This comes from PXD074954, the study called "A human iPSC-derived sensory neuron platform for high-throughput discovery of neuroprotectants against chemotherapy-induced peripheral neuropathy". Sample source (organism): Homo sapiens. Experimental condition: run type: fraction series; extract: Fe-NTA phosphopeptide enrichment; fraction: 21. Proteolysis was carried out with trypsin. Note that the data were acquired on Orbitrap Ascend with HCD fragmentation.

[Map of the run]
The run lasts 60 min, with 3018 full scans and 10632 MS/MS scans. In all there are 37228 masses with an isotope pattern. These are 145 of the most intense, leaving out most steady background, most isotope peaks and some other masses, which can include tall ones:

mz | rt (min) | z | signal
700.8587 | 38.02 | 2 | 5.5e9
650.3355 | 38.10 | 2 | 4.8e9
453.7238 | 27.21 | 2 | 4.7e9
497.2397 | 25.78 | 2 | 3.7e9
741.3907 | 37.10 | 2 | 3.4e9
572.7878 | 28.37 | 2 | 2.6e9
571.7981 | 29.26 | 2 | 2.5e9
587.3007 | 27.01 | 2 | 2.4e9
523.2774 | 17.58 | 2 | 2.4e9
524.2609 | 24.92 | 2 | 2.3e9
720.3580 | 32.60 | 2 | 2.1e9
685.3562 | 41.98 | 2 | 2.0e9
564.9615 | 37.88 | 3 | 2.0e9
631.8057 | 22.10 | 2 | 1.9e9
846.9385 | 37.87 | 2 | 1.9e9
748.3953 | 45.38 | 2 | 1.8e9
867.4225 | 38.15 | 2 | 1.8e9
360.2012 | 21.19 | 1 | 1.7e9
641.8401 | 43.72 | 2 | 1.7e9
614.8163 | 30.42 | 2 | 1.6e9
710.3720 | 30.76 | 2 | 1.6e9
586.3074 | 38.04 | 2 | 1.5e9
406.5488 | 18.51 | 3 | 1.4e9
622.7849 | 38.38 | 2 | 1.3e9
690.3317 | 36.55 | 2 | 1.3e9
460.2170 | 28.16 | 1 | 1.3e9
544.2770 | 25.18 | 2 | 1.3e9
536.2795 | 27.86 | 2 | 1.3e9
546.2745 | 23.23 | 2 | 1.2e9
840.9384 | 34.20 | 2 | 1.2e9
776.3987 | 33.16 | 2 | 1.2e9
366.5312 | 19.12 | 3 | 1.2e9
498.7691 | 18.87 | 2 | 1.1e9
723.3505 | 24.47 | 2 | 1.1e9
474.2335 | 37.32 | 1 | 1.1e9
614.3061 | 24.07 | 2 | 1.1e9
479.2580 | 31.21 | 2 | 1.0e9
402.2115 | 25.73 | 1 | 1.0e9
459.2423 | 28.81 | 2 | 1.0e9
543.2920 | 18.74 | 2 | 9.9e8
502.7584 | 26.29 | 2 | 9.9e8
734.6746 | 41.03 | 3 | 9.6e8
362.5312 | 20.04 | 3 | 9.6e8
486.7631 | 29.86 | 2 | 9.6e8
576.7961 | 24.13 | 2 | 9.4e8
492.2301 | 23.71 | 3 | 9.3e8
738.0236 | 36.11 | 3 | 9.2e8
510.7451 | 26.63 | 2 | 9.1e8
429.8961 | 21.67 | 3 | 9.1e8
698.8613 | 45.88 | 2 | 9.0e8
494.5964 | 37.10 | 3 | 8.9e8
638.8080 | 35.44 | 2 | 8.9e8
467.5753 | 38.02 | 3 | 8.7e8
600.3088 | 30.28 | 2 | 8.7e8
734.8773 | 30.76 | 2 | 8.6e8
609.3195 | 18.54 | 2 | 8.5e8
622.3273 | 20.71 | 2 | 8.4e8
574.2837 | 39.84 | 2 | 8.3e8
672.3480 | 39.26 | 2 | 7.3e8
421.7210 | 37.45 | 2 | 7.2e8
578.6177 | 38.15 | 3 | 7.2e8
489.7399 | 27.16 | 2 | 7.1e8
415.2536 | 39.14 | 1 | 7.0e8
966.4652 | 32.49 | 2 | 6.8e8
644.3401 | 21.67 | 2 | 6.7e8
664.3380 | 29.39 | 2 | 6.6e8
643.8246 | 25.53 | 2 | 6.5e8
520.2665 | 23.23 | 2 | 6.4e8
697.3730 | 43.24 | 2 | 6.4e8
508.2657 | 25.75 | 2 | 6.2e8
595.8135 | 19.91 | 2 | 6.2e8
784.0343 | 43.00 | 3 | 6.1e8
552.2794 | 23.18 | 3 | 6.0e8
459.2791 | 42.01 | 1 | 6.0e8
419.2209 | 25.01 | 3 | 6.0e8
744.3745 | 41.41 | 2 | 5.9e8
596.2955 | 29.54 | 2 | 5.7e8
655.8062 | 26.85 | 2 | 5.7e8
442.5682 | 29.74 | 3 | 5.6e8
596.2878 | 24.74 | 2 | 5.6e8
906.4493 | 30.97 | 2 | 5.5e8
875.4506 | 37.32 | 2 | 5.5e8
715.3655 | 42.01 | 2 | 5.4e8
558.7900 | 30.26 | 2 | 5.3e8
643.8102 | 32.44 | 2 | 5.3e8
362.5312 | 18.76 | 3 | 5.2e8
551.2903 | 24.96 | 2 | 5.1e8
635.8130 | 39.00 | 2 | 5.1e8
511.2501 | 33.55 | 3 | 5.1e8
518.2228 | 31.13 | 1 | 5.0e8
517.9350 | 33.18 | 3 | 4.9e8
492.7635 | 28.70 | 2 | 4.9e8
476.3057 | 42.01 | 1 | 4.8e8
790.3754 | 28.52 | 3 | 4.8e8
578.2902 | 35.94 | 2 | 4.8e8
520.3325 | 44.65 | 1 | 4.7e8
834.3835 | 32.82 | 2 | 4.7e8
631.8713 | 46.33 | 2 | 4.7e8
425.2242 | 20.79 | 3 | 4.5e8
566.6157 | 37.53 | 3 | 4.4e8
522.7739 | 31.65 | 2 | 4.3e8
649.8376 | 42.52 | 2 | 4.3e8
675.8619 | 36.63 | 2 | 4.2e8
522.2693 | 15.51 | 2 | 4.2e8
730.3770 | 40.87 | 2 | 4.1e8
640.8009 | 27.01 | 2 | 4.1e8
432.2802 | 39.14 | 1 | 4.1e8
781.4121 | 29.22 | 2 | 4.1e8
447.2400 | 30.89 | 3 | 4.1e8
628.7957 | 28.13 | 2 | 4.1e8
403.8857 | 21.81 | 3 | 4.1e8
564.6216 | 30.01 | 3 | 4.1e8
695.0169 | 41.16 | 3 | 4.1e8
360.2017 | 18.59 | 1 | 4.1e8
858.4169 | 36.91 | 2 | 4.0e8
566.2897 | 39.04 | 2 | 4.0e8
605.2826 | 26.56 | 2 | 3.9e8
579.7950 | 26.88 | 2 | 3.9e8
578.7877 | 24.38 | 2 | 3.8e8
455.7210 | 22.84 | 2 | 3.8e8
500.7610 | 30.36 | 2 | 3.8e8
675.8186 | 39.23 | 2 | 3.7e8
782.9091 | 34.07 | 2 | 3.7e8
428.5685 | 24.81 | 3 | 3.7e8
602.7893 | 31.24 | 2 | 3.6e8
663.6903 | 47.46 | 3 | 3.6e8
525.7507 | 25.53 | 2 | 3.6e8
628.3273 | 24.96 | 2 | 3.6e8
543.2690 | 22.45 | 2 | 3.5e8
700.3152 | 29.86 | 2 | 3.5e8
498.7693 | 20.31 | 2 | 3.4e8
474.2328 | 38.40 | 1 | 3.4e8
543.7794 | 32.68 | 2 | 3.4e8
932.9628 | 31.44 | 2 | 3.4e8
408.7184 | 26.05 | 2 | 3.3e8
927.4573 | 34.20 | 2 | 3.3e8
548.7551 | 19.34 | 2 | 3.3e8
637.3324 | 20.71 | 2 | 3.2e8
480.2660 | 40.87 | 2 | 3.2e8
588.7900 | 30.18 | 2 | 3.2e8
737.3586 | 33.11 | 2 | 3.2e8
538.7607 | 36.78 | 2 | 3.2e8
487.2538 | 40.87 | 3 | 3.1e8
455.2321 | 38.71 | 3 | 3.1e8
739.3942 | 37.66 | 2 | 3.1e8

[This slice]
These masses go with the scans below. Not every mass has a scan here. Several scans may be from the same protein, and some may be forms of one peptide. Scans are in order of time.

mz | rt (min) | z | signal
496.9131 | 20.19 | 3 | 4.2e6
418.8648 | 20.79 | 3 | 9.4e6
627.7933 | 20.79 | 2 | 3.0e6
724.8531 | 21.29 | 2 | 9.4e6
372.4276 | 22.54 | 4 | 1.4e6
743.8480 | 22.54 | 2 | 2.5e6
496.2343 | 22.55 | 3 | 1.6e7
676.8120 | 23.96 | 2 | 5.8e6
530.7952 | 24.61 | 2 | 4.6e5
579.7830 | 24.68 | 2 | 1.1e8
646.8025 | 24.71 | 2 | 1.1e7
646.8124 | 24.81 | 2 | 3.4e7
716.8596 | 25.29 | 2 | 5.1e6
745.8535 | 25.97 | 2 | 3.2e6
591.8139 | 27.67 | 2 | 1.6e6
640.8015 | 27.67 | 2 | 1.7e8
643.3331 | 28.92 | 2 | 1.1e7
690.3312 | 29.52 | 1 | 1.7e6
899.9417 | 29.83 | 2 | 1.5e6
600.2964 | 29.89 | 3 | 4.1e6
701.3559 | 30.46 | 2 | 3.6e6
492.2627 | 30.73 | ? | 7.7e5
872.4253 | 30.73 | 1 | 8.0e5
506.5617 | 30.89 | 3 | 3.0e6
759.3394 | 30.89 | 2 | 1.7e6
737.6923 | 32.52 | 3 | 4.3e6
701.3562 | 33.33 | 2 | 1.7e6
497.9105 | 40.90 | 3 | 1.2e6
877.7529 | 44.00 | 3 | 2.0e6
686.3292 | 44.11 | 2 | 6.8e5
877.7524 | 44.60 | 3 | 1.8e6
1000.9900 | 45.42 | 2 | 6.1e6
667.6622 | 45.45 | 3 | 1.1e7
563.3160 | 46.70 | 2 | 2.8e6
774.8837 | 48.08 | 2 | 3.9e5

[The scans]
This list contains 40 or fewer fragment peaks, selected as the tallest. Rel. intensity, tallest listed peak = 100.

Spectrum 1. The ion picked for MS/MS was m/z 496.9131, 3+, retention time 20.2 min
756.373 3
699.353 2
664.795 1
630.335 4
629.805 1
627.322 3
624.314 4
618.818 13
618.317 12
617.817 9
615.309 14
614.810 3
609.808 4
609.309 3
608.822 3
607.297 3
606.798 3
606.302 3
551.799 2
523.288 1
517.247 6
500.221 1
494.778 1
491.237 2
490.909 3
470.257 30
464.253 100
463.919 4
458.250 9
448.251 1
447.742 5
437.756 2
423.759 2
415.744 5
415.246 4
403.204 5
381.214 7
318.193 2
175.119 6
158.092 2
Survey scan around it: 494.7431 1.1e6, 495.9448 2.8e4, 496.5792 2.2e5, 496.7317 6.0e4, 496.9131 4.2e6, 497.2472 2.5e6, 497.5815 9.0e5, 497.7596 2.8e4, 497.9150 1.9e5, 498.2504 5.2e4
Peak assignments: 158.09 is y1-NH3+; 175.12 is y1+; 318.19 is b3++; 381.21 is b5-H3PO4++; 403.20 is y4+; 437.76 is b6-H3PO4++; 464.25 is p-H3PO4+++; 490.91 is p-H2O+++; 491.24 is p-NH3+++; 494.78 is b7-H3PO4++; 500.22 is y5-NH3+; 517.25 is y5+; 523.29 is b8-H3PO4++; 551.80 is b9-H3PO4++; 608.82 is b10-H3PO4++; 630.34 is y6+; 699.35 is y7-H3PO4+; 756.37 is y8-H3PO4+
Best match: [TMTpro]-SSRGS[Phospho]LNGGNR
Confidence in the match: fairly high
From: Bridge-like lipid transfer protein family member 1 (BLTP1, Q2LD37)

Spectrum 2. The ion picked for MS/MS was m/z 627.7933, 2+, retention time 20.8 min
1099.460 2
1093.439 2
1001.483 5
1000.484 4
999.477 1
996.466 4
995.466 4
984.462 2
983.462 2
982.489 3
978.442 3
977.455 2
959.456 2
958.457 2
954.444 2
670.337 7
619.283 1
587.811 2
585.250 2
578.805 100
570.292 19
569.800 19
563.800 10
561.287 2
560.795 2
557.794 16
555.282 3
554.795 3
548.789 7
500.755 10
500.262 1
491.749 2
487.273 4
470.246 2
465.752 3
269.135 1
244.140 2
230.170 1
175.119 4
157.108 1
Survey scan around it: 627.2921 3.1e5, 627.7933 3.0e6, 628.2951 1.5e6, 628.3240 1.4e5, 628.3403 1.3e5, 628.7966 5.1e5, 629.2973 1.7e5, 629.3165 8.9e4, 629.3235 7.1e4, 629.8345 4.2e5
Peak assignments: 157.11 is y1-H2O+; 175.12 is y1+; 244.14 is y2-H3PO4+; 487.27 is y4-H3PO4+; 491.75 is b6-H3PO4++; 578.81 is p-H3PO4++; 585.25 is y4+; 619.28 is p-NH3++; 670.34 is b3+; 982.49 is b6-H3PO4+
Best match: [TMTpro]-SYDRSS[Phospho]R
Confidence in the match: low
Other possibilities: [TMTpro]-SYDRS[Phospho]SR (very low)
Too few site-determining ions to place the modification firmly.
From: Bridge-like lipid transfer protein family member 1 (BLTP1, Q2LD37)

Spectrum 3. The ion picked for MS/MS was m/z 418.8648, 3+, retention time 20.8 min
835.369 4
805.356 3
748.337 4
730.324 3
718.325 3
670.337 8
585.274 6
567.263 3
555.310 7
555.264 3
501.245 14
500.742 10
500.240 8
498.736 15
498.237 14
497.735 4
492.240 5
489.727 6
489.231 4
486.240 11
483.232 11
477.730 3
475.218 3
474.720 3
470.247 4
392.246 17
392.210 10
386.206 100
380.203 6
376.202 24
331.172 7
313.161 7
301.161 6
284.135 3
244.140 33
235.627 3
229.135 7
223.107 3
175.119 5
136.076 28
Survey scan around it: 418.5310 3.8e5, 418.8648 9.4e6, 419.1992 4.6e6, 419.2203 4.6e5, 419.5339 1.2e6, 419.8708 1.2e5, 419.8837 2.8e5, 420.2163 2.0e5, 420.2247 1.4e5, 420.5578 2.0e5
Peak assignments: 136.08 is Imm-Y; 175.12 is y1+; 244.14 is y2-H2O+; 331.17 is y3-H3PO4+; 386.21 is p-H3PO4+++; 392.25 is b1+; 555.31 is b2+; 670.34 is b3+
Best match: [TMTpro]-SYDRS[Phospho]SR
Confidence in the match: medium
Other possibilities: [TMTpro]-SYDRSS[Phospho]R (very low)
Too few site-determining ions to place the modification firmly.
From: Bridge-like lipid transfer protein family member 1 (BLTP1, Q2LD37)

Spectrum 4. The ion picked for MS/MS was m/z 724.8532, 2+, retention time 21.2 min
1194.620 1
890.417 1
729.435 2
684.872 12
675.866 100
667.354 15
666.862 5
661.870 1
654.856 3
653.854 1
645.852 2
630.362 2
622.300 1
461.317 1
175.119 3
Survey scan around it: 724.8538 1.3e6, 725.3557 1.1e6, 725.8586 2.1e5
Peak assignments: 175.12 is y1+; 461.32 is b1+; 622.30 is y5+; 675.87 is p-H3PO4++; 729.44 is b4-H3PO4+; 890.42 is y8-H3PO4+
Best match: [TMTpro]-RQAS[Phospho]VC[Carbamidomethyl]STR
Confidence in the match: fairly high
From: Bridge-like lipid transfer protein family member 1 (BLTP1, Q2LD37)

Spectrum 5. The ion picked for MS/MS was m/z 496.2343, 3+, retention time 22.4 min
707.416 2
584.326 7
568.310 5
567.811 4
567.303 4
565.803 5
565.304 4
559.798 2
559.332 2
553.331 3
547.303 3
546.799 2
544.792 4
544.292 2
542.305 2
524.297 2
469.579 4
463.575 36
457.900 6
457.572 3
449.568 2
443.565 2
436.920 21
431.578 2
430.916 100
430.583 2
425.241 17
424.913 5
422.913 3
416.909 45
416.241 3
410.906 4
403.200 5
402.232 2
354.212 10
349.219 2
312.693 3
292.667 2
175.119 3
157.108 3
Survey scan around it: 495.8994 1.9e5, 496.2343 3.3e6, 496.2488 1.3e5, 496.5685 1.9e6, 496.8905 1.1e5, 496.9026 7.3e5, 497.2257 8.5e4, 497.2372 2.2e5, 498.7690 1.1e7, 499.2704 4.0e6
Peak assignments: 157.11 is y1-H2O+; 175.12 is y1+; 292.67 is y5-H3PO4++; 312.69 is b2++; 354.21 is b3-H3PO4++; 403.20 is b3++; 463.58 is p-H3PO4+++; 524.30 is b6-H3PO4++; 584.33 is y5-H3PO4+; 707.42 is b3-H3PO4+
Best match: [TMTpro]-YRT[Phospho]PSRS[Phospho]R
Confidence in the match: medium
Other possibilities: [TMTpro]-YRT[Phospho]PS[Phospho]RSR (very low)
Too few site-determining ions to place the modification firmly.
From: Peptidyl-prolyl cis-trans isomerase G (PPIG, Q13427)

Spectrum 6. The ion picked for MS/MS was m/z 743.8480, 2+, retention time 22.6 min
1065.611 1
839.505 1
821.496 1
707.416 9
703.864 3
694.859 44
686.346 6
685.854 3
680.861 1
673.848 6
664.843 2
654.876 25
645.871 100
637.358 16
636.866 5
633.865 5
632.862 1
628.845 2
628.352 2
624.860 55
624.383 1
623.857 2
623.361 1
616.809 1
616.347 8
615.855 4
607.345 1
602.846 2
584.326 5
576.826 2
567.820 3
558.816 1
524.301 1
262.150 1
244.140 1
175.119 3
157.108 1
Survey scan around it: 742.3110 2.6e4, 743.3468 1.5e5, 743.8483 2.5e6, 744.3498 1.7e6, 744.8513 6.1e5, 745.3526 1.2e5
Peak assignments: 157.11 is y1-H2O+; 175.12 is y1+; 244.14 is y2-H3PO4+; 524.30 is b6-H3PO4++; 584.33 is y5-H3PO4+; 607.35 is b2-NH3+; 624.38 is b2+; 694.86 is p-H3PO4++; 707.42 is b3-H3PO4+
Best match: [TMTpro]-YRT[Phospho]PSRS[Phospho]R
Confidence in the match: medium
Other possibilities: [TMTpro]-YRT[Phospho]PS[Phospho]RSR (very low)
Too few site-determining ions to place the modification firmly.
From: Peptidyl-prolyl cis-trans isomerase G (PPIG, Q13427)

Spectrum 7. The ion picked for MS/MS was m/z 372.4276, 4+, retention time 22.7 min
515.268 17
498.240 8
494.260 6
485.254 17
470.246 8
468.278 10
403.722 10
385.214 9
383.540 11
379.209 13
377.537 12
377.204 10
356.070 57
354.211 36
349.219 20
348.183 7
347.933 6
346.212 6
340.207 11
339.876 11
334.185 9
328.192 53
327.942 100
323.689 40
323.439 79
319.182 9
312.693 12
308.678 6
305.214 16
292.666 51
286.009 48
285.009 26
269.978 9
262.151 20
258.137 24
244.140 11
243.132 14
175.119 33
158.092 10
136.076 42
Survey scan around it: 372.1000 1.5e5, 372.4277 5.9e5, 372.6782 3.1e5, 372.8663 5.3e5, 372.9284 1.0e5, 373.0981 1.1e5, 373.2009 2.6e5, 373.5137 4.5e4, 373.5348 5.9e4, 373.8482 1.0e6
Peak assignments: 136.08 is Imm-Y; 158.09 is y1-NH3+; 175.12 is y1+; 244.14 is y2-H2O+; 262.15 is y2+; 292.67 is y5-H3PO4++; 305.21 is cleaved tag; 312.69 is b2++; 347.93 is p-H3PO4++++; 348.18 is p-H3PO4++++ 13C; 354.21 is b3-H3PO4++; 468.28 is b1+
Best match: [TMTpro]-YRT[Phospho]PS[Phospho]RSR
Confidence in the match: medium
Other possibilities: [TMTpro]-YRT[Phospho]PSRS[Phospho]R (very low)
Too few site-determining ions to place the modification firmly.
From: Peptidyl-prolyl cis-trans isomerase G (PPIG, Q13427)

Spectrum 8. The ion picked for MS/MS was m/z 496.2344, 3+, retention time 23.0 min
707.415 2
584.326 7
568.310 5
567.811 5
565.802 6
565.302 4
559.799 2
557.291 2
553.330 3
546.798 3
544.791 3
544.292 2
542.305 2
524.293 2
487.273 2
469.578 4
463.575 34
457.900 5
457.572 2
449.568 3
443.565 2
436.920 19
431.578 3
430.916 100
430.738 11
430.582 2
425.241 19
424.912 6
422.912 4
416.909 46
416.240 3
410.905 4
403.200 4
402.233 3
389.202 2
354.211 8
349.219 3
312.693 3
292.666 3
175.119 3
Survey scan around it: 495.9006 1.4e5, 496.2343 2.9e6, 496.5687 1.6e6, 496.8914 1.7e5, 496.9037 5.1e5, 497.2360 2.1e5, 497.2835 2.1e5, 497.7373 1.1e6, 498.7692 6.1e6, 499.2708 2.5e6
Peak assignments: 175.12 is y1+; 292.67 is y5-H3PO4++; 312.69 is b2++; 354.21 is b3-H3PO4++; 403.20 is b3++; 463.58 is p-H3PO4+++; 487.27 is y4-H3PO4+; 584.33 is y5-H3PO4+; 707.42 is b3-H3PO4+
Best match: [TMTpro]-YRT[Phospho]PSRS[Phospho]R
Confidence in the match: low
Other possibilities: [TMTpro]-YRT[Phospho]PS[Phospho]RSR (low)
Too few site-determining ions to place the modification firmly.
From: Peptidyl-prolyl cis-trans isomerase G (PPIG, Q13427)

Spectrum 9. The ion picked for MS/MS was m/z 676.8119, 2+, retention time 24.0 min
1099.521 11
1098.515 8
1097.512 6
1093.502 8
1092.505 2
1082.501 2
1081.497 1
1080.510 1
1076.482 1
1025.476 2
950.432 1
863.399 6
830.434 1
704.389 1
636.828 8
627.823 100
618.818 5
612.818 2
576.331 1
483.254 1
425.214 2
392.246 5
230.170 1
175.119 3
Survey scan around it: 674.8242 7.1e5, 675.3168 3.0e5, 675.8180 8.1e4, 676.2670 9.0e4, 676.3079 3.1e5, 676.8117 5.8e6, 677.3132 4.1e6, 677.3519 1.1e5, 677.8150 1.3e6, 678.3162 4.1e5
Peak assignments: 175.12 is y1+; 392.25 is b1+; 425.21 is y3+; 576.33 is b3+; 627.82 is p-H3PO4++; 704.39 is b4+; 830.43 is b6-H3PO4+; 863.40 is y8-H3PO4+
Best match: [TMTpro]-SPSQGS[Phospho]YSR
Confidence in the match: high
From: Pleckstrin homology domain-containing family A member 6 (PLEKHA6, Q9Y2H5)

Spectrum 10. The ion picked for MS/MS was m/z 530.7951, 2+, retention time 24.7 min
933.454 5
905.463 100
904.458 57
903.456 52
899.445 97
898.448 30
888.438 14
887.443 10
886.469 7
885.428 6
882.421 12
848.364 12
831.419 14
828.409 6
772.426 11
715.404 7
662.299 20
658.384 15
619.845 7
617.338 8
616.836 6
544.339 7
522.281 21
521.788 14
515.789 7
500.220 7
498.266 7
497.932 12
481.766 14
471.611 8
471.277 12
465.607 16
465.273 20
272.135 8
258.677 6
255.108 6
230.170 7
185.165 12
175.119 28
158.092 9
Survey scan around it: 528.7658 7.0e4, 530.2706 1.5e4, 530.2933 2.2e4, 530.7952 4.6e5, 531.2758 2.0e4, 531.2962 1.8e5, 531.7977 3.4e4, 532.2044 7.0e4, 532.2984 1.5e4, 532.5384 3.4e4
Peak assignments: 158.09 is y1-NH3+; 175.12 is y1+; 272.14 is y2-NH3+; 500.22 is y5-NH3+; 521.79 is p-H2O++; 522.28 is p-NH3++; 544.34 is b3+; 658.38 is b4+; 715.40 is b5+; 772.43 is b6+; 886.47 is b7+
Best match: [TMTpro]-GS[Dehydrated]LNGGNR
Confidence in the match: fairly high
From: Bridge-like lipid transfer protein family member 1 (BLTP1, Q2LD37)

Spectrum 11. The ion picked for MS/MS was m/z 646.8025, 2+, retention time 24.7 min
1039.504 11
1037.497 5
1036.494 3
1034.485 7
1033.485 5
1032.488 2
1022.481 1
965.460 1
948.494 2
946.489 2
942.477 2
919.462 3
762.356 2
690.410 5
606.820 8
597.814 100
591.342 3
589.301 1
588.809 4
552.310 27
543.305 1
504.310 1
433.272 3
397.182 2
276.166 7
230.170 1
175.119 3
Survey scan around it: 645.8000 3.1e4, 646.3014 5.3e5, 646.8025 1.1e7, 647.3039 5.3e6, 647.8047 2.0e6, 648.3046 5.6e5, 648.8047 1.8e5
Peak assignments: 175.12 is y1+; 276.17 is y2+; 433.27 is b1+; 504.31 is b2+; 591.34 is b3+; 597.81 is p-H3PO4++; 690.41 is b4+; 762.36 is y7-H3PO4+; 919.46 is b6-H3PO4+
Best match: [TMTpro]-QASVC[Carbamidomethyl]S[Phospho]TR
Confidence in the match: high
From: Bridge-like lipid transfer protein family member 1 (BLTP1, Q2LD37)

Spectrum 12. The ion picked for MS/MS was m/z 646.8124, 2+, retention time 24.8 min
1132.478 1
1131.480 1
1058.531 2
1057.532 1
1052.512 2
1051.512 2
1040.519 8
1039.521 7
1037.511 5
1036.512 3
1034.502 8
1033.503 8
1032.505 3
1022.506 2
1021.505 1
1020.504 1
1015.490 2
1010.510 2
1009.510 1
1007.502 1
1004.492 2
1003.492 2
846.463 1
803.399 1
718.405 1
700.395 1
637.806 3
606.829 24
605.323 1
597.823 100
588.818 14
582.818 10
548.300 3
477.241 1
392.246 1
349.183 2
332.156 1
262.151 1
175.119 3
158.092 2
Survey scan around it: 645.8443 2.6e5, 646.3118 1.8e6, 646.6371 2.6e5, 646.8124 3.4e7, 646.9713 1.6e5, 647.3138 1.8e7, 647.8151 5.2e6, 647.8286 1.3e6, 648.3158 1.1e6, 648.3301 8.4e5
Peak assignments: 158.09 is y1-NH3+; 175.12 is y1+; 262.15 is y2+; 332.16 is y3-NH3+; 349.18 is y3+; 392.25 is b1+; 477.24 is y4+; 548.30 is b3-H3PO4+; 597.82 is p-H3PO4++; 605.32 is b4-H3PO4+; 637.81 is p-H2O++; 718.41 is b5-H3PO4+; 803.40 is y8-H3PO4+; 846.46 is b6-H3PO4+
Best match: [TMTpro]-SSS[Phospho]GLQSSR
Confidence in the match: low
Other possibilities: [TMTpro]-SS[Phospho]SGLQSSR (low)
Too few site-determining ions to place the modification firmly.
From: CREB-regulated transcription coactivator 3 (CRTC3, Q6UUV7)

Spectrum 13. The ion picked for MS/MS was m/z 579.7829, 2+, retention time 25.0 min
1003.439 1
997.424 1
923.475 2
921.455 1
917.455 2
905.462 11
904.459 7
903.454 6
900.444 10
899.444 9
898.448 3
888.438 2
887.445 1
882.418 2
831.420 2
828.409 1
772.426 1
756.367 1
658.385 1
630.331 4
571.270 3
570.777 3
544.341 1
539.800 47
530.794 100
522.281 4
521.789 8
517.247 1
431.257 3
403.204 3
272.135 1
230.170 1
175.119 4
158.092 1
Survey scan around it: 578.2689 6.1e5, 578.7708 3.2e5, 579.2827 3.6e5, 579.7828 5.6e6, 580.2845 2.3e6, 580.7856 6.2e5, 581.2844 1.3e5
Relative to scan 1, the neutral mass is about 330.17 Da lighter. The peaks in common include that scan's y1+, y4+, y5+ and y6+.
Peak assignments: 158.09 is y1-NH3+; 175.12 is y1+; 272.14 is y2-NH3+; 403.20 is y4+; 431.26 is b2-H3PO4+; 517.25 is y5+; 530.79 is p-H3PO4++; 544.34 is b3-H3PO4+; 570.78 is p-H2O++; 571.27 is p-NH3++; 630.33 is y6+; 658.39 is b4-H3PO4+; 756.37 is b4+; 772.43 is b6-H3PO4+
Best match: [TMTpro]-GS[Phospho]LNGGNR
Confidence in the match: high
From: Bridge-like lipid transfer protein family member 1 (BLTP1, Q2LD37)

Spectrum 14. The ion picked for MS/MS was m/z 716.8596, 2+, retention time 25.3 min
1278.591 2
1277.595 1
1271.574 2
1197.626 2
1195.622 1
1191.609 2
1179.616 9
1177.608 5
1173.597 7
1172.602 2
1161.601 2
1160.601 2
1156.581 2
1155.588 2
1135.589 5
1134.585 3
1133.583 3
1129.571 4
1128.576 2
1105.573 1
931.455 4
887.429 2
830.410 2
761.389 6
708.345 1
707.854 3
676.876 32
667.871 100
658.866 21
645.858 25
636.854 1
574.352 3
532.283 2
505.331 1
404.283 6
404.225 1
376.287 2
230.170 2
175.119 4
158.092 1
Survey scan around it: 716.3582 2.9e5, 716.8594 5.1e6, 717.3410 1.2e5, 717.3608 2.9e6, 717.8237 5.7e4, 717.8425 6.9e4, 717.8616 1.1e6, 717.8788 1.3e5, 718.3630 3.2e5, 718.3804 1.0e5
Peak assignments: 158.09 is y1-NH3+; 175.12 is y1+; 376.29 is a1+; 404.23 is y3+; 404.28 is b1+; 505.33 is b2+; 532.28 is y4+; 574.35 is b3-H3PO4+; 667.87 is p-H3PO4++; 707.85 is p-H2O++; 708.35 is p-NH3++; 761.39 is y6+; 830.41 is y7-H3PO4+; 931.46 is y8-H3PO4+
Best match: [TMTpro]-VTS[Phospho]TQQQTR
Confidence in the match: high
From: Paxillin (PXN, P49023)

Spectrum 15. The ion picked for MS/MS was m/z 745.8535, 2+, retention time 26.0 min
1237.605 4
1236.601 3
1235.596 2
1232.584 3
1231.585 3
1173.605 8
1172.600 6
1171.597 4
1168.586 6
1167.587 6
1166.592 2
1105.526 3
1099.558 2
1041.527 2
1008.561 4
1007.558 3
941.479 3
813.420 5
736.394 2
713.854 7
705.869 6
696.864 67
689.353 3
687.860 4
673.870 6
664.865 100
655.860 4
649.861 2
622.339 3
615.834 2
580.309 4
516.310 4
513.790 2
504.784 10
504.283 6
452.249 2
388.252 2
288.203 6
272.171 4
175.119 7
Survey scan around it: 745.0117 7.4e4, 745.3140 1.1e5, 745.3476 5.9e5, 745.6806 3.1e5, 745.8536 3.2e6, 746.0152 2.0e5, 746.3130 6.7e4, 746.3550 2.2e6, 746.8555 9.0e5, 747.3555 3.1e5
Peak assignments: 175.12 is y1+; 288.20 is y2+; 452.25 is b1+; 516.31 is b2-CH4SO+; 580.31 is b2+; 696.86 is p-H3PO4++; 713.85 is p-CH4SO++; 813.42 is y8-H3PO4+; 941.48 is y9-H3PO4+; 1105.53 is b8-H3PO4+
Best match: [TMTpro]-M[Oxidation]QPQSSGS[Phospho]LR
Confidence in the match: very low
Other possibilities: [TMTpro]-M[Oxidation]QPQS[Phospho]SGSLR (very low); [TMTpro]-M[Oxidation]QPQSS[Phospho]GSLR (very low)
Too few site-determining ions to place the modification firmly.
From: Bridge-like lipid transfer protein family member 1 (BLTP1, Q2LD37)

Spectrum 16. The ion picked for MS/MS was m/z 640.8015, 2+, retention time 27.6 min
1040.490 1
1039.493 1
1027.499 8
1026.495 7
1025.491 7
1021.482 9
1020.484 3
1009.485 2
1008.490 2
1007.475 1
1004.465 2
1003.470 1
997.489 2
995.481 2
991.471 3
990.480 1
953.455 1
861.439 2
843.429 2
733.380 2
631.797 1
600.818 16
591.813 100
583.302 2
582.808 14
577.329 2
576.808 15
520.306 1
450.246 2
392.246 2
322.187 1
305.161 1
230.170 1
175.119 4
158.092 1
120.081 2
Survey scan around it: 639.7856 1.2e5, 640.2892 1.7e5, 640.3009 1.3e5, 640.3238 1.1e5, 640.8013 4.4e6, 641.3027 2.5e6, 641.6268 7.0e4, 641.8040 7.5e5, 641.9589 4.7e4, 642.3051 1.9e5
Peak assignments: 120.08 is Imm-F; 158.09 is y1-NH3+; 175.12 is y1+; 305.16 is y2-NH3+; 322.19 is y2+; 392.25 is b1+; 450.25 is y3+; 520.31 is b2+; 577.33 is b3+; 591.81 is p-H3PO4++; 631.80 is p-H2O++; 733.38 is b5-H3PO4+; 861.44 is b6-H3PO4+
Best match: [TMTpro]-SQGS[Phospho]SQFR
Confidence in the match: low
Other possibilities: [TMTpro]-SQGSS[Phospho]QFR (low)
Too few site-determining ions to place the modification firmly.
From: Serine/threonine-protein phosphatase 2A 56 kDa regulatory subunit alpha isoform (PPP2R5A, Q15172)

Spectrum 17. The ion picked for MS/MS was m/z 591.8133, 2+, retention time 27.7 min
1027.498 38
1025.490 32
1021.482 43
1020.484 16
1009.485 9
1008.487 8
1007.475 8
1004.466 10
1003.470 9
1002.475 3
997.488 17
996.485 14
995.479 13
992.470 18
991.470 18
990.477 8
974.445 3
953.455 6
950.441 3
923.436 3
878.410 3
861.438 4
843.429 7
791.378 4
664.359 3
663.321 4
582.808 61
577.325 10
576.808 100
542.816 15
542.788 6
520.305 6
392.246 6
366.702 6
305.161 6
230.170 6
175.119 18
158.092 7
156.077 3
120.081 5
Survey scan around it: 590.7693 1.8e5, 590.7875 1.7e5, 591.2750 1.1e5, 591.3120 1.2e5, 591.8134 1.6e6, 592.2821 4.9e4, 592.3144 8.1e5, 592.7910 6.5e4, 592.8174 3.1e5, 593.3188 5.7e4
Peak assignments: 120.08 is Imm-F; 158.09 is y1-NH3+; 175.12 is y1+; 305.16 is y2-NH3+; 392.25 is b1+; 520.31 is b2+; 577.33 is b3+; 582.81 is p-H2O++; 663.32 is y6+; 664.36 is b4+; 791.38 is y7+; 843.43 is b6-H2O+; 861.44 is b6+; 991.47 is b7-NH3+; 992.47 is b7-NH3+ 13C
Best match: [TMTpro]-SQGSS[Dehydrated]QFR
Confidence in the match: fairly high
From: Serine/threonine-protein phosphatase 2A 56 kDa regulatory subunit alpha isoform (PPP2R5A, Q15172)

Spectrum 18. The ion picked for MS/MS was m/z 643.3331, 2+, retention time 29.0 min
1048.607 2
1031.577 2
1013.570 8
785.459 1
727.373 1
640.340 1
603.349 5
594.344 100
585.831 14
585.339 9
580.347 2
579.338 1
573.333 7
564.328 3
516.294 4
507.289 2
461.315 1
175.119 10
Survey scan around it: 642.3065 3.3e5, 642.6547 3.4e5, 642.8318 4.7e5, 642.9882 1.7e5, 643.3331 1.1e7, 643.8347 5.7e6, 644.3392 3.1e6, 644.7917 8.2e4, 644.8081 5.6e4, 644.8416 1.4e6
Peak assignments: 175.12 is y1+; 461.32 is b1+; 507.29 is b7-H3PO4++; 594.34 is p-H3PO4++; 640.34 is y6-H2O+; 727.37 is y7-H3PO4+; 785.46 is b5-H3PO4+; 1013.57 is b7-H3PO4+
Best match: [TMTpro]-RS[Phospho]PASIDR
Confidence in the match: low
Other possibilities: [TMTpro]-RSPAS[Phospho]IDR (very low)
Too few site-determining ions to place the modification firmly.
From: Signal-induced proliferation-associated 1-like protein 1 (SIPA1L1, O43166)

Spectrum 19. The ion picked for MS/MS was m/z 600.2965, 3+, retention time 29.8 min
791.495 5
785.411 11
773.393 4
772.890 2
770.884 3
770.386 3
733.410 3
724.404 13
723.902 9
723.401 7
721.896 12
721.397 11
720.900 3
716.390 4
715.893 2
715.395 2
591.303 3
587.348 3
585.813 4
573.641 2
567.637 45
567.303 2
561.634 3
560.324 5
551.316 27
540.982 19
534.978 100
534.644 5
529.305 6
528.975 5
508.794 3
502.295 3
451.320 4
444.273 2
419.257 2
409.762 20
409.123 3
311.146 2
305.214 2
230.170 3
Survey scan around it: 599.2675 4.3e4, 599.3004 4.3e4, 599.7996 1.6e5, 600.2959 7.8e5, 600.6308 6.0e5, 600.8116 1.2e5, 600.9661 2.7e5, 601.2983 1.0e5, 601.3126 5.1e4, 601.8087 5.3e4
Peak assignments: 305.21 is cleaved tag; 409.76 is y4++; 419.26 is b1+; 444.27 is y5-H3PO4++; 451.32 is y1+; 508.79 is y6-H3PO4++; 567.64 is p-H3PO4+++; 587.35 is b3-H3PO4+; 716.39 is b4-H3PO4+
Best match: [TMTpro]-NVS[Phospho]ES[Phospho]PNRK[TMTpro]
Confidence in the match: high
From: Peptidyl-prolyl cis-trans isomerase G (PPIG, Q13427)

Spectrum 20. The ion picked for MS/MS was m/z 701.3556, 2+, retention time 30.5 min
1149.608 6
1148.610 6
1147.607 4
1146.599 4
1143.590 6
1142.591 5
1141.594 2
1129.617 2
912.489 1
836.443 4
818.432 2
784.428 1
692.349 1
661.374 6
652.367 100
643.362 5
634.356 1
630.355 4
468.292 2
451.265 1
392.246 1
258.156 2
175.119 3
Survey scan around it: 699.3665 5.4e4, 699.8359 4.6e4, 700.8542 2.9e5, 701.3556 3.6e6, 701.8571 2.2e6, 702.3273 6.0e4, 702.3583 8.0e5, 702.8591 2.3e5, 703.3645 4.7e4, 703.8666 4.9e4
Peak assignments: 175.12 is y1+; 258.16 is y2-H3PO4+; 392.25 is b1+; 468.29 is y4-H3PO4+; 630.36 is b4-H2O+; 652.37 is p-H3PO4++; 692.35 is p-H2O++; 784.43 is y8-H3PO4+; 818.43 is b6-H2O+; 836.44 is b6+; 912.49 is y9-H3PO4+; 1129.62 is b9-H3PO4+
Best match: [TMTpro]-SQAGSTPLT[Phospho]R
Confidence in the match: high
From: Signal-induced proliferation-associated 1-like protein 1 (SIPA1L1, O43166)

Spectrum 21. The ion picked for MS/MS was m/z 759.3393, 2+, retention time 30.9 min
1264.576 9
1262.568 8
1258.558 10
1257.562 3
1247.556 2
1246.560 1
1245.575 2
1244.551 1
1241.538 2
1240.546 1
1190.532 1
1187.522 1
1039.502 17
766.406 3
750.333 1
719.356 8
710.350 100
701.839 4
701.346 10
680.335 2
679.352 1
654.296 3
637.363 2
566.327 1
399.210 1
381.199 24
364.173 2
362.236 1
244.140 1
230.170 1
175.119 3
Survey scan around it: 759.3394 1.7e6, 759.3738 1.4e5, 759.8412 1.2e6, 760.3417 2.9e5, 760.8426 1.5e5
Peak assignments: 175.12 is y1+; 244.14 is y2-H3PO4+; 362.24 is b1+; 381.20 is y3-H3PO4+; 566.33 is b3+; 637.36 is b4+; 654.30 is y6-H3PO4+; 710.35 is p-H3PO4++; 750.33 is p-H2O++; 766.41 is b5+; 1039.50 is b8+; 1245.58 is b10-H3PO4+
Best match: [TMTpro]-GGFAETGDHS[Phospho]R
Confidence in the match: high
From: G patch domain-containing protein 2 (GPATCH2, Q9NW75)

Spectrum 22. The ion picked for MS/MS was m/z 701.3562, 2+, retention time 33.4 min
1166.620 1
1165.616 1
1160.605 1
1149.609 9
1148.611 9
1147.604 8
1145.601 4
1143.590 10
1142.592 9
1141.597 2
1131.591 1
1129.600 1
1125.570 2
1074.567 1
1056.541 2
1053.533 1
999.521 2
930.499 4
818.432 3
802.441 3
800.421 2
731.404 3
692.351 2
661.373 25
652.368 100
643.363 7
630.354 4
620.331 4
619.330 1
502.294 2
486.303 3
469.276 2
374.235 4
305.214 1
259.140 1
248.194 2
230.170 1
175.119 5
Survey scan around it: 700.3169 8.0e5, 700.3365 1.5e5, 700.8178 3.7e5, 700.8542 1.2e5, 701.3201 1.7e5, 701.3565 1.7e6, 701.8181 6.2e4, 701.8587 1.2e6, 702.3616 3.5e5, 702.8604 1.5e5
Peak assignments: 175.12 is y1+; 259.14 is y2-NH3+; 305.21 is cleaved tag; 469.28 is y4-NH3+; 486.30 is y4+; 502.29 is b2-H3PO4+; 630.35 is b4-H3PO4+; 652.37 is p-H3PO4++; 692.35 is p-H2O++; 731.40 is y7+; 802.44 is y8+; 818.43 is b6-H3PO4+; 930.50 is y9+
Best match: [TMTpro]-S[Phospho]QAGSTPLTR
Confidence in the match: high
From: Signal-induced proliferation-associated 1-like protein 1 (SIPA1L1, O43166)

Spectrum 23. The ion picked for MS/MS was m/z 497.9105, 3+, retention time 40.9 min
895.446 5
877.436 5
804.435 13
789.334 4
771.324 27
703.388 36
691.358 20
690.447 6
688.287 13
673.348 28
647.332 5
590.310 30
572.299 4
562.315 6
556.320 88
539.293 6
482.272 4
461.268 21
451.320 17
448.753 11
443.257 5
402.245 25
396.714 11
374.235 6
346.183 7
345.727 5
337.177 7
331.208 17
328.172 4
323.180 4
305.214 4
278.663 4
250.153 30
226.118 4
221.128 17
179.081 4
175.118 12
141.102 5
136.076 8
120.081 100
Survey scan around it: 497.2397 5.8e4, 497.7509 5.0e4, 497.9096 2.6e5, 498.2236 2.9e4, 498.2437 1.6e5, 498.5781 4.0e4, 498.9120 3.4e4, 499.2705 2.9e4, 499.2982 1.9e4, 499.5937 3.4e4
Peak assignments: 120.08 is Imm-F; 175.12 is y1+; 226.12 is int. GPA; 250.15 is y5++; 278.66 is y6++; 305.21 is cleaved tag; 331.21 is y3+; 402.25 is y4+; 461.27 is b2-H3PO4+; 482.27 is y5-NH3+; 539.29 is y6-NH3+; 556.32 is y6+; 590.31 is b3-H3PO4+; 688.29 is b3+; 691.36 is b4-H3PO4+; 703.39 is y7+; 771.32 is b4-H2O+; 789.33 is b4+; 804.44 is y8+; 895.45 is b6-H3PO4+
Best match: [TMTpro]-S[Phospho]SETFGPAGVR
Confidence in the match: medium
Other possibilities: [TMTpro]-SS[Phospho]ETFGPAGVR (very low)
Too few site-determining ions to place the modification firmly.
From: Bridge-like lipid transfer protein family member 1 (BLTP1, Q2LD37)

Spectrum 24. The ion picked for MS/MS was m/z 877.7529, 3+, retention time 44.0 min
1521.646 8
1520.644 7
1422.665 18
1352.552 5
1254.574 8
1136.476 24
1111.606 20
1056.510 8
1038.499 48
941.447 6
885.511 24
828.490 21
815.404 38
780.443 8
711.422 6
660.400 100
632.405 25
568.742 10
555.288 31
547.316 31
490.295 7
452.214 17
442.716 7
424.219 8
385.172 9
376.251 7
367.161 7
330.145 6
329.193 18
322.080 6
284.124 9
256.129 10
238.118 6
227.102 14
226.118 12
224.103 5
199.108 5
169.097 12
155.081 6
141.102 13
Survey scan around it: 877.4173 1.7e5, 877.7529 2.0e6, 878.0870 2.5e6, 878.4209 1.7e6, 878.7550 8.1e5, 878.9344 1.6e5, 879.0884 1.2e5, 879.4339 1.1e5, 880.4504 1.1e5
Peak assignments: 141.10 is int. PA-CO; 155.08 is int. GP; 169.10 is int. PA; 199.11 is int. PE-CO; 226.12 is int. PAG; 227.10 is int. PE; 238.12 is int. PAS-H2O; 256.13 is int. PAS; 284.12 is int. GPE; 322.08 is int. PGS[Phospho]; 329.19 is y3+; 376.25 is b1+; 385.17 is int. EPAS; 442.72 is y8-H3PO4++; 452.21 is int. PAGPE; 490.30 is b2+; 547.32 is b3+; 555.29 is y5+; 568.74 is y10++; 632.41 is a4+; 660.40 is b4+; 815.40 is y7+; 828.49 is b6+; 885.51 is b7+; 941.45 is y9-H3PO4+; 1038.50 is y10-H3PO4+; 1111.61 is b9+; 1136.48 is y10+; 1254.57 is y12-H3PO4+; 1352.55 is y12+; 1422.67 is y14-H3PO4+; 1520.64 is y14+; 1521.65 is y14+ 13C
Best match: [TMTpro]-ANGLPAGPEPASEPGS[Phospho]PYPEGPR
Confidence in the match: high
From: Pleckstrin homology domain-containing family A member 6 (PLEKHA6, Q9Y2H5)

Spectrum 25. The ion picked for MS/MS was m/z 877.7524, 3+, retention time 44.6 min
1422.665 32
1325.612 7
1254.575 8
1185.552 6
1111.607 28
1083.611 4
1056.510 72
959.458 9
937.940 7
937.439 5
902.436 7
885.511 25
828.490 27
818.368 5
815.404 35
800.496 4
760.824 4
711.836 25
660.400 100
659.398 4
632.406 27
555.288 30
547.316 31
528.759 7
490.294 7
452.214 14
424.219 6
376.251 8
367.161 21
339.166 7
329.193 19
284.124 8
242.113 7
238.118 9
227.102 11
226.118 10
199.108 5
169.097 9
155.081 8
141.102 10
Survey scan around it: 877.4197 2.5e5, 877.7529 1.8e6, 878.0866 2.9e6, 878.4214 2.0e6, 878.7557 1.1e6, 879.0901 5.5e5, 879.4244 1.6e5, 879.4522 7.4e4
Same precursor as scan 24. A modification may sit on another residue here, which would move the fragments between the two sites. Shared peaks include that scan's b3+, b4+, b6+, b7+, b9+, y3+, y5+ and y7+.
Peak assignments: 141.10 is int. PA-CO; 155.08 is int. GP; 169.10 is int. PA; 199.11 is int. PE-CO; 226.12 is int. PAG; 227.10 is int. PE; 242.11 is int. PGS; 284.12 is int. GPE; 329.19 is y3+; 339.17 is int. PGSP; 376.25 is b1+; 452.21 is int. PAGPE; 490.29 is b2+; 528.76 is y10++; 547.32 is b3+; 555.29 is y5+; 632.41 is a4+; 660.40 is b4+; 711.84 is y14-H3PO4++; 760.82 is y14++; 800.50 is a6+; 815.40 is y7+; 828.49 is b6+; 885.51 is b7+; 902.44 is y8+; 937.44 is y19-H3PO4++; 937.94 is y19-H3PO4++ 13C; 959.46 is y9+; 1056.51 is y10+; 1083.61 is a9+; 1111.61 is b9+; 1185.55 is y11+; 1254.58 is y12-H3PO4+; 1325.61 is y13-H3PO4+; 1422.67 is y14-H3PO4+
Best match: [TMTpro]-ANGLPAGPEPAS[Phospho]EPGSPYPEGPR
Confidence in the match: high
From: Pleckstrin homology domain-containing family A member 6 (PLEKHA6, Q9Y2H5)

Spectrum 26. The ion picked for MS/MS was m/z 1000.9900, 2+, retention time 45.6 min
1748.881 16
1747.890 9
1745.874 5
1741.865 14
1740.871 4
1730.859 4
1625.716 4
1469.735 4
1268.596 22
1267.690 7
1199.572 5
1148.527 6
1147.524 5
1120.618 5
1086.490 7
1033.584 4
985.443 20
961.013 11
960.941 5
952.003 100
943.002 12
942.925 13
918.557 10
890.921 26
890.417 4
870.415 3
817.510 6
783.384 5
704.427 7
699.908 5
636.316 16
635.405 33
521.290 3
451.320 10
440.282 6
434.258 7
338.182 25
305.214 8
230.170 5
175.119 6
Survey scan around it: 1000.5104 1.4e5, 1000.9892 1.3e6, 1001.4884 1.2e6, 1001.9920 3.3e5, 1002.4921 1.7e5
Peak assignments: 305.21 is cleaved tag; 434.26 is b1+; 451.32 is y1+; 521.29 is b2+; 635.41 is y3+; 636.32 is b3+; 704.43 is y4-H3PO4+; 783.38 is b4+; 817.51 is y5-H3PO4+; 870.42 is b5+; 918.56 is y6-H3PO4+; 952.00 is p-H3PO4++; 985.44 is b6+; 1033.58 is y7-H3PO4+; 1086.49 is b7+; 1120.62 is y8-H3PO4+; 1199.57 is b8+; 1267.69 is y9-H3PO4+; 1268.60 is b9-H3PO4+; 1469.74 is y11-H3PO4+
Best match: [TMTpro]-ESDFSDTLS[Phospho]PSK[TMTpro]
Confidence in the match: high
From: Sarcolemmal membrane-associated protein (SLMAP, Q14BN4)

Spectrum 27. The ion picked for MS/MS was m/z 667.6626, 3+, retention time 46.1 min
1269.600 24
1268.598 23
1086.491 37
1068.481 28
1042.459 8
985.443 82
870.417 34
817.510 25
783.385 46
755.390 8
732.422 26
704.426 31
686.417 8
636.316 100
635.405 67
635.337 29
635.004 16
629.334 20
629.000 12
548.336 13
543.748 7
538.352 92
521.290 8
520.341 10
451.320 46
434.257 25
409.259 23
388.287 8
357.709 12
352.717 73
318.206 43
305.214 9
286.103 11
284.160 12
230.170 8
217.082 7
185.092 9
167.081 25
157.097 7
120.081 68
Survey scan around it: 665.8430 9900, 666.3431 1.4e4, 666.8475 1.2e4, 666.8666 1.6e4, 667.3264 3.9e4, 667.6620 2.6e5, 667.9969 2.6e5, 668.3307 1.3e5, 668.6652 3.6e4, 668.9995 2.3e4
Same neutral mass as scan 26, at another charge. Recurring here: that scan's b2+, b3+, b4+, b5+, b6+, b7+, y1+ and y3+.
Peak assignments: 120.08 is Imm-F; 157.10 is int. PS-CO; 167.08 is int. PS-H2O; 185.09 is int. PS; 217.08 is int. DT; 305.21 is cleaved tag; 318.21 is y3++; 352.72 is y4-H3PO4++; 409.26 is y5-H3PO4++; 434.26 is b1+; 451.32 is y1+; 520.34 is y2-H2O+; 521.29 is b2+; 538.35 is y2+; 635.00 is p-H3PO4+++; 635.34 is p-H3PO4+++ 13C; 635.41 is y3+; 636.32 is b3+; 704.43 is y4-H3PO4+; 755.39 is a4+; 783.39 is b4+; 817.51 is y5-H3PO4+; 870.42 is b5+; 985.44 is b6+; 1068.48 is b7-H2O+; 1086.49 is b7+; 1268.60 is b9-H3PO4+; 1269.60 is b9-H3PO4+ 13C
Best match: [TMTpro]-ESDFSDTLS[Phospho]PSK[TMTpro]
Confidence in the match: high
From: Sarcolemmal membrane-associated protein (SLMAP, Q14BN4)

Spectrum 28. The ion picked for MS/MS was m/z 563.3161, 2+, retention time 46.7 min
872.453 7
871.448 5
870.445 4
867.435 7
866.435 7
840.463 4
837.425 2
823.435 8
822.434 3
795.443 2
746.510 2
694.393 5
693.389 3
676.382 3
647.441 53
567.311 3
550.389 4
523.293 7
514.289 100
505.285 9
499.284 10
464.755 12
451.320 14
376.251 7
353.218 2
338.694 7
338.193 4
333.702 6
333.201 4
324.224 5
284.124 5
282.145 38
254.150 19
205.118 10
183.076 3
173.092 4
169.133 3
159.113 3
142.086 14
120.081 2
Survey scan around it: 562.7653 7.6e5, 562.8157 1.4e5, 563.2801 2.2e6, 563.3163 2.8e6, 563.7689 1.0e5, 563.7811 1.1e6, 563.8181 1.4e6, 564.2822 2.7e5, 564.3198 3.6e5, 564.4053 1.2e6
Peak assignments: 183.08 is b2-H3PO4+; 282.15 is b3-H3PO4+; 451.32 is y1+; 550.39 is y2+; 647.44 is y3+; 746.51 is y4+
Best match: [Acetyl]-AS[Phospho]VVPVK[TMTpro]
Confidence in the match: high
From: Isoform 2 of ATP synthase F(0) complex subunit f, mitochondrial (ATP5MF, P56134-2)

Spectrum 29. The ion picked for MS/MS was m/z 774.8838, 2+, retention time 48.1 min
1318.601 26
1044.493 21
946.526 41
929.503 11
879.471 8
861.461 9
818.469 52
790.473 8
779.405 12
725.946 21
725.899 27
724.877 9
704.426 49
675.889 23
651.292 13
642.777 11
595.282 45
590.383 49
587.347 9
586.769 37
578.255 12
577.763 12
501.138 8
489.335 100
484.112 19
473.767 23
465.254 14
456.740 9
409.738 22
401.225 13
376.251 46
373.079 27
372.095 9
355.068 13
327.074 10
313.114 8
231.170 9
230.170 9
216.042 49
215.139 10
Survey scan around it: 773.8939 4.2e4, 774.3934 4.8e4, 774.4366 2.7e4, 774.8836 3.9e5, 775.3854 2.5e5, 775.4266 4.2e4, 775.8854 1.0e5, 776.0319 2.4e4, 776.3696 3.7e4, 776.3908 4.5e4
Peak assignments: 215.14 is int. IT; 216.04 is Imm-Y(ph); 231.17 is y2+; 355.07 is int. Y[Phospho]E-H2O; 372.10 is int. QY[Phospho]; 373.08 is int. Y[Phospho]E; 376.25 is b1+; 489.34 is b2+; 501.14 is int. QY[Phospho]E; 590.38 is b3+; 704.43 is b4+; 725.90 is p-H3PO4++; 790.47 is a5+; 818.47 is b5+; 929.50 is b6-NH3+; 946.53 is b6+; 1318.60 is b8+
Best match: [TMTpro]-AITNNQY[Phospho]EIV
Confidence in the match: high
From: Tetraspanin-6 (TSPAN6, O43657)

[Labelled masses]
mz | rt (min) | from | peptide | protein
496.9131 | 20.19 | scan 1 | [TMTpro]-SSRGS[Phospho]LNGGNR | BLTP1
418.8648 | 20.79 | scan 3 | [TMTpro]-SYDRS[Phospho]SR (site uncertain) | BLTP1
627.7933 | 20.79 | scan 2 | [TMTpro]-SYDRSS[Phospho]R (site uncertain) | BLTP1
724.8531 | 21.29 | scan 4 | [TMTpro]-RQAS[Phospho]VC[Carbamidomethyl]STR | BLTP1
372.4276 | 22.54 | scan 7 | [TMTpro]-YRT[Phospho]PS[Phospho]RSR (site uncertain) | PPIG
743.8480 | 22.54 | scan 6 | [TMTpro]-YRT[Phospho]PSRS[Phospho]R (site uncertain) | PPIG
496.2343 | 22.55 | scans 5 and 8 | [TMTpro]-YRT[Phospho]PSRS[Phospho]R (site uncertain) | PPIG
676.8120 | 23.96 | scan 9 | [TMTpro]-SPSQGS[Phospho]YSR | PLEKHA6
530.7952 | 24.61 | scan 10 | [TMTpro]-GS[Dehydrated]LNGGNR | BLTP1
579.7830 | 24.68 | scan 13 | [TMTpro]-GS[Phospho]LNGGNR | BLTP1
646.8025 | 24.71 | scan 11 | [TMTpro]-QASVC[Carbamidomethyl]S[Phospho]TR | BLTP1
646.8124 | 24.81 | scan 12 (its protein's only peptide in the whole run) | [TMTpro]-SSS[Phospho]GLQSSR (site uncertain) | CRTC3 (rests on one peptide)
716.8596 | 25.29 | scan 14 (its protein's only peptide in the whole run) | [TMTpro]-VTS[Phospho]TQQQTR | PXN (rests on one peptide)
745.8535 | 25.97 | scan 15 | [TMTpro]-M[Oxidation]QPQSSGS[Phospho]LR (site uncertain) | BLTP1
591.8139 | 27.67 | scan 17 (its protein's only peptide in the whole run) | [TMTpro]-SQGSS[Dehydrated]QFR | PPP2R5A (rests on one peptide)
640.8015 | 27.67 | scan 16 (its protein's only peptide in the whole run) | [TMTpro]-SQGS[Phospho]SQFR (site uncertain) | PPP2R5A (rests on one peptide)
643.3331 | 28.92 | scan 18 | [TMTpro]-RS[Phospho]PASIDR (site uncertain) | SIPA1L1
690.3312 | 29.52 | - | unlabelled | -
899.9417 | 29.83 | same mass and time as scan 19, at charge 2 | [TMTpro]-NVS[Phospho]ES[Phospho]PNRK[TMTpro] | PPIG
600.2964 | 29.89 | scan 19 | [TMTpro]-NVS[Phospho]ES[Phospho]PNRK[TMTpro] | PPIG
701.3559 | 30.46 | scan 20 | [TMTpro]-SQAGSTPLT[Phospho]R | SIPA1L1
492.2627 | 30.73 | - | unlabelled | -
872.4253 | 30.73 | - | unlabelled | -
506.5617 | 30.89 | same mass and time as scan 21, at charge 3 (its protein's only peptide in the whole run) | [TMTpro]-GGFAETGDHS[Phospho]R | GPATCH2 (rests on one peptide)
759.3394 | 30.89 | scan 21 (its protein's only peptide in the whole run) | [TMTpro]-GGFAETGDHS[Phospho]R | GPATCH2 (rests on one peptide)
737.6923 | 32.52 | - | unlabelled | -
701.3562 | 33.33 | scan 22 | [TMTpro]-S[Phospho]QAGSTPLTR | SIPA1L1
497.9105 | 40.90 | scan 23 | [TMTpro]-S[Phospho]SETFGPAGVR (site uncertain) | BLTP1
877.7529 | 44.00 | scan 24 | [TMTpro]-ANGLPAGPEPASEPGS[Phospho]PYPEGPR | PLEKHA6
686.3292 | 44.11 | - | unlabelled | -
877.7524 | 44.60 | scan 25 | [TMTpro]-ANGLPAGPEPAS[Phospho]EPGSPYPEGPR | PLEKHA6
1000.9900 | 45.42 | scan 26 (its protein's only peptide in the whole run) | [TMTpro]-ESDFSDTLS[Phospho]PSK[TMTpro] | SLMAP (rests on one peptide)
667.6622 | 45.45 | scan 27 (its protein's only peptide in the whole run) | [TMTpro]-ESDFSDTLS[Phospho]PSK[TMTpro] | SLMAP (rests on one peptide)
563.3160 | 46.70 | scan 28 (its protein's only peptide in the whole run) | [Acetyl]-AS[Phospho]VVPVK[TMTpro] | ATP5MF (rests on one peptide)
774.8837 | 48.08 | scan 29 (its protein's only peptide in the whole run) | [TMTpro]-AITNNQY[Phospho]EIV | TSPAN6 (rests on one peptide)

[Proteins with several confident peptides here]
- Scans 1, 2, 3, 4, 10, 11, 13, 15 and 23: 7 peptides of Bridge-like lipid transfer protein family member 1 (BLTP1, Q2LD37). These scans cover residues 1309-1317, 1798-1807, 2624-2634, 2726-2736 and 3823-3829 of its 5005 residues.
- Scans 5, 6, 7, 8 and 19: 2 peptides of Peptidyl-prolyl cis-trans isomerase G (PPIG, Q13427). These scans cover residues 341-348 and 411-419 of its 754 residues.
- Scans 9, 24 and 25: 2 peptides of Pleckstrin homology domain-containing family A member 6 (PLEKHA6, Q9Y2H5). These scans cover residues 236-258 and 459-467 of its 1048 residues.
- Scans 18, 20 and 22: 2 peptides of Signal-induced proliferation-associated 1-like protein 1 (SIPA1L1, O43166). These scans cover residues 1180-1187 and 1400-1409 of its 1804 residues.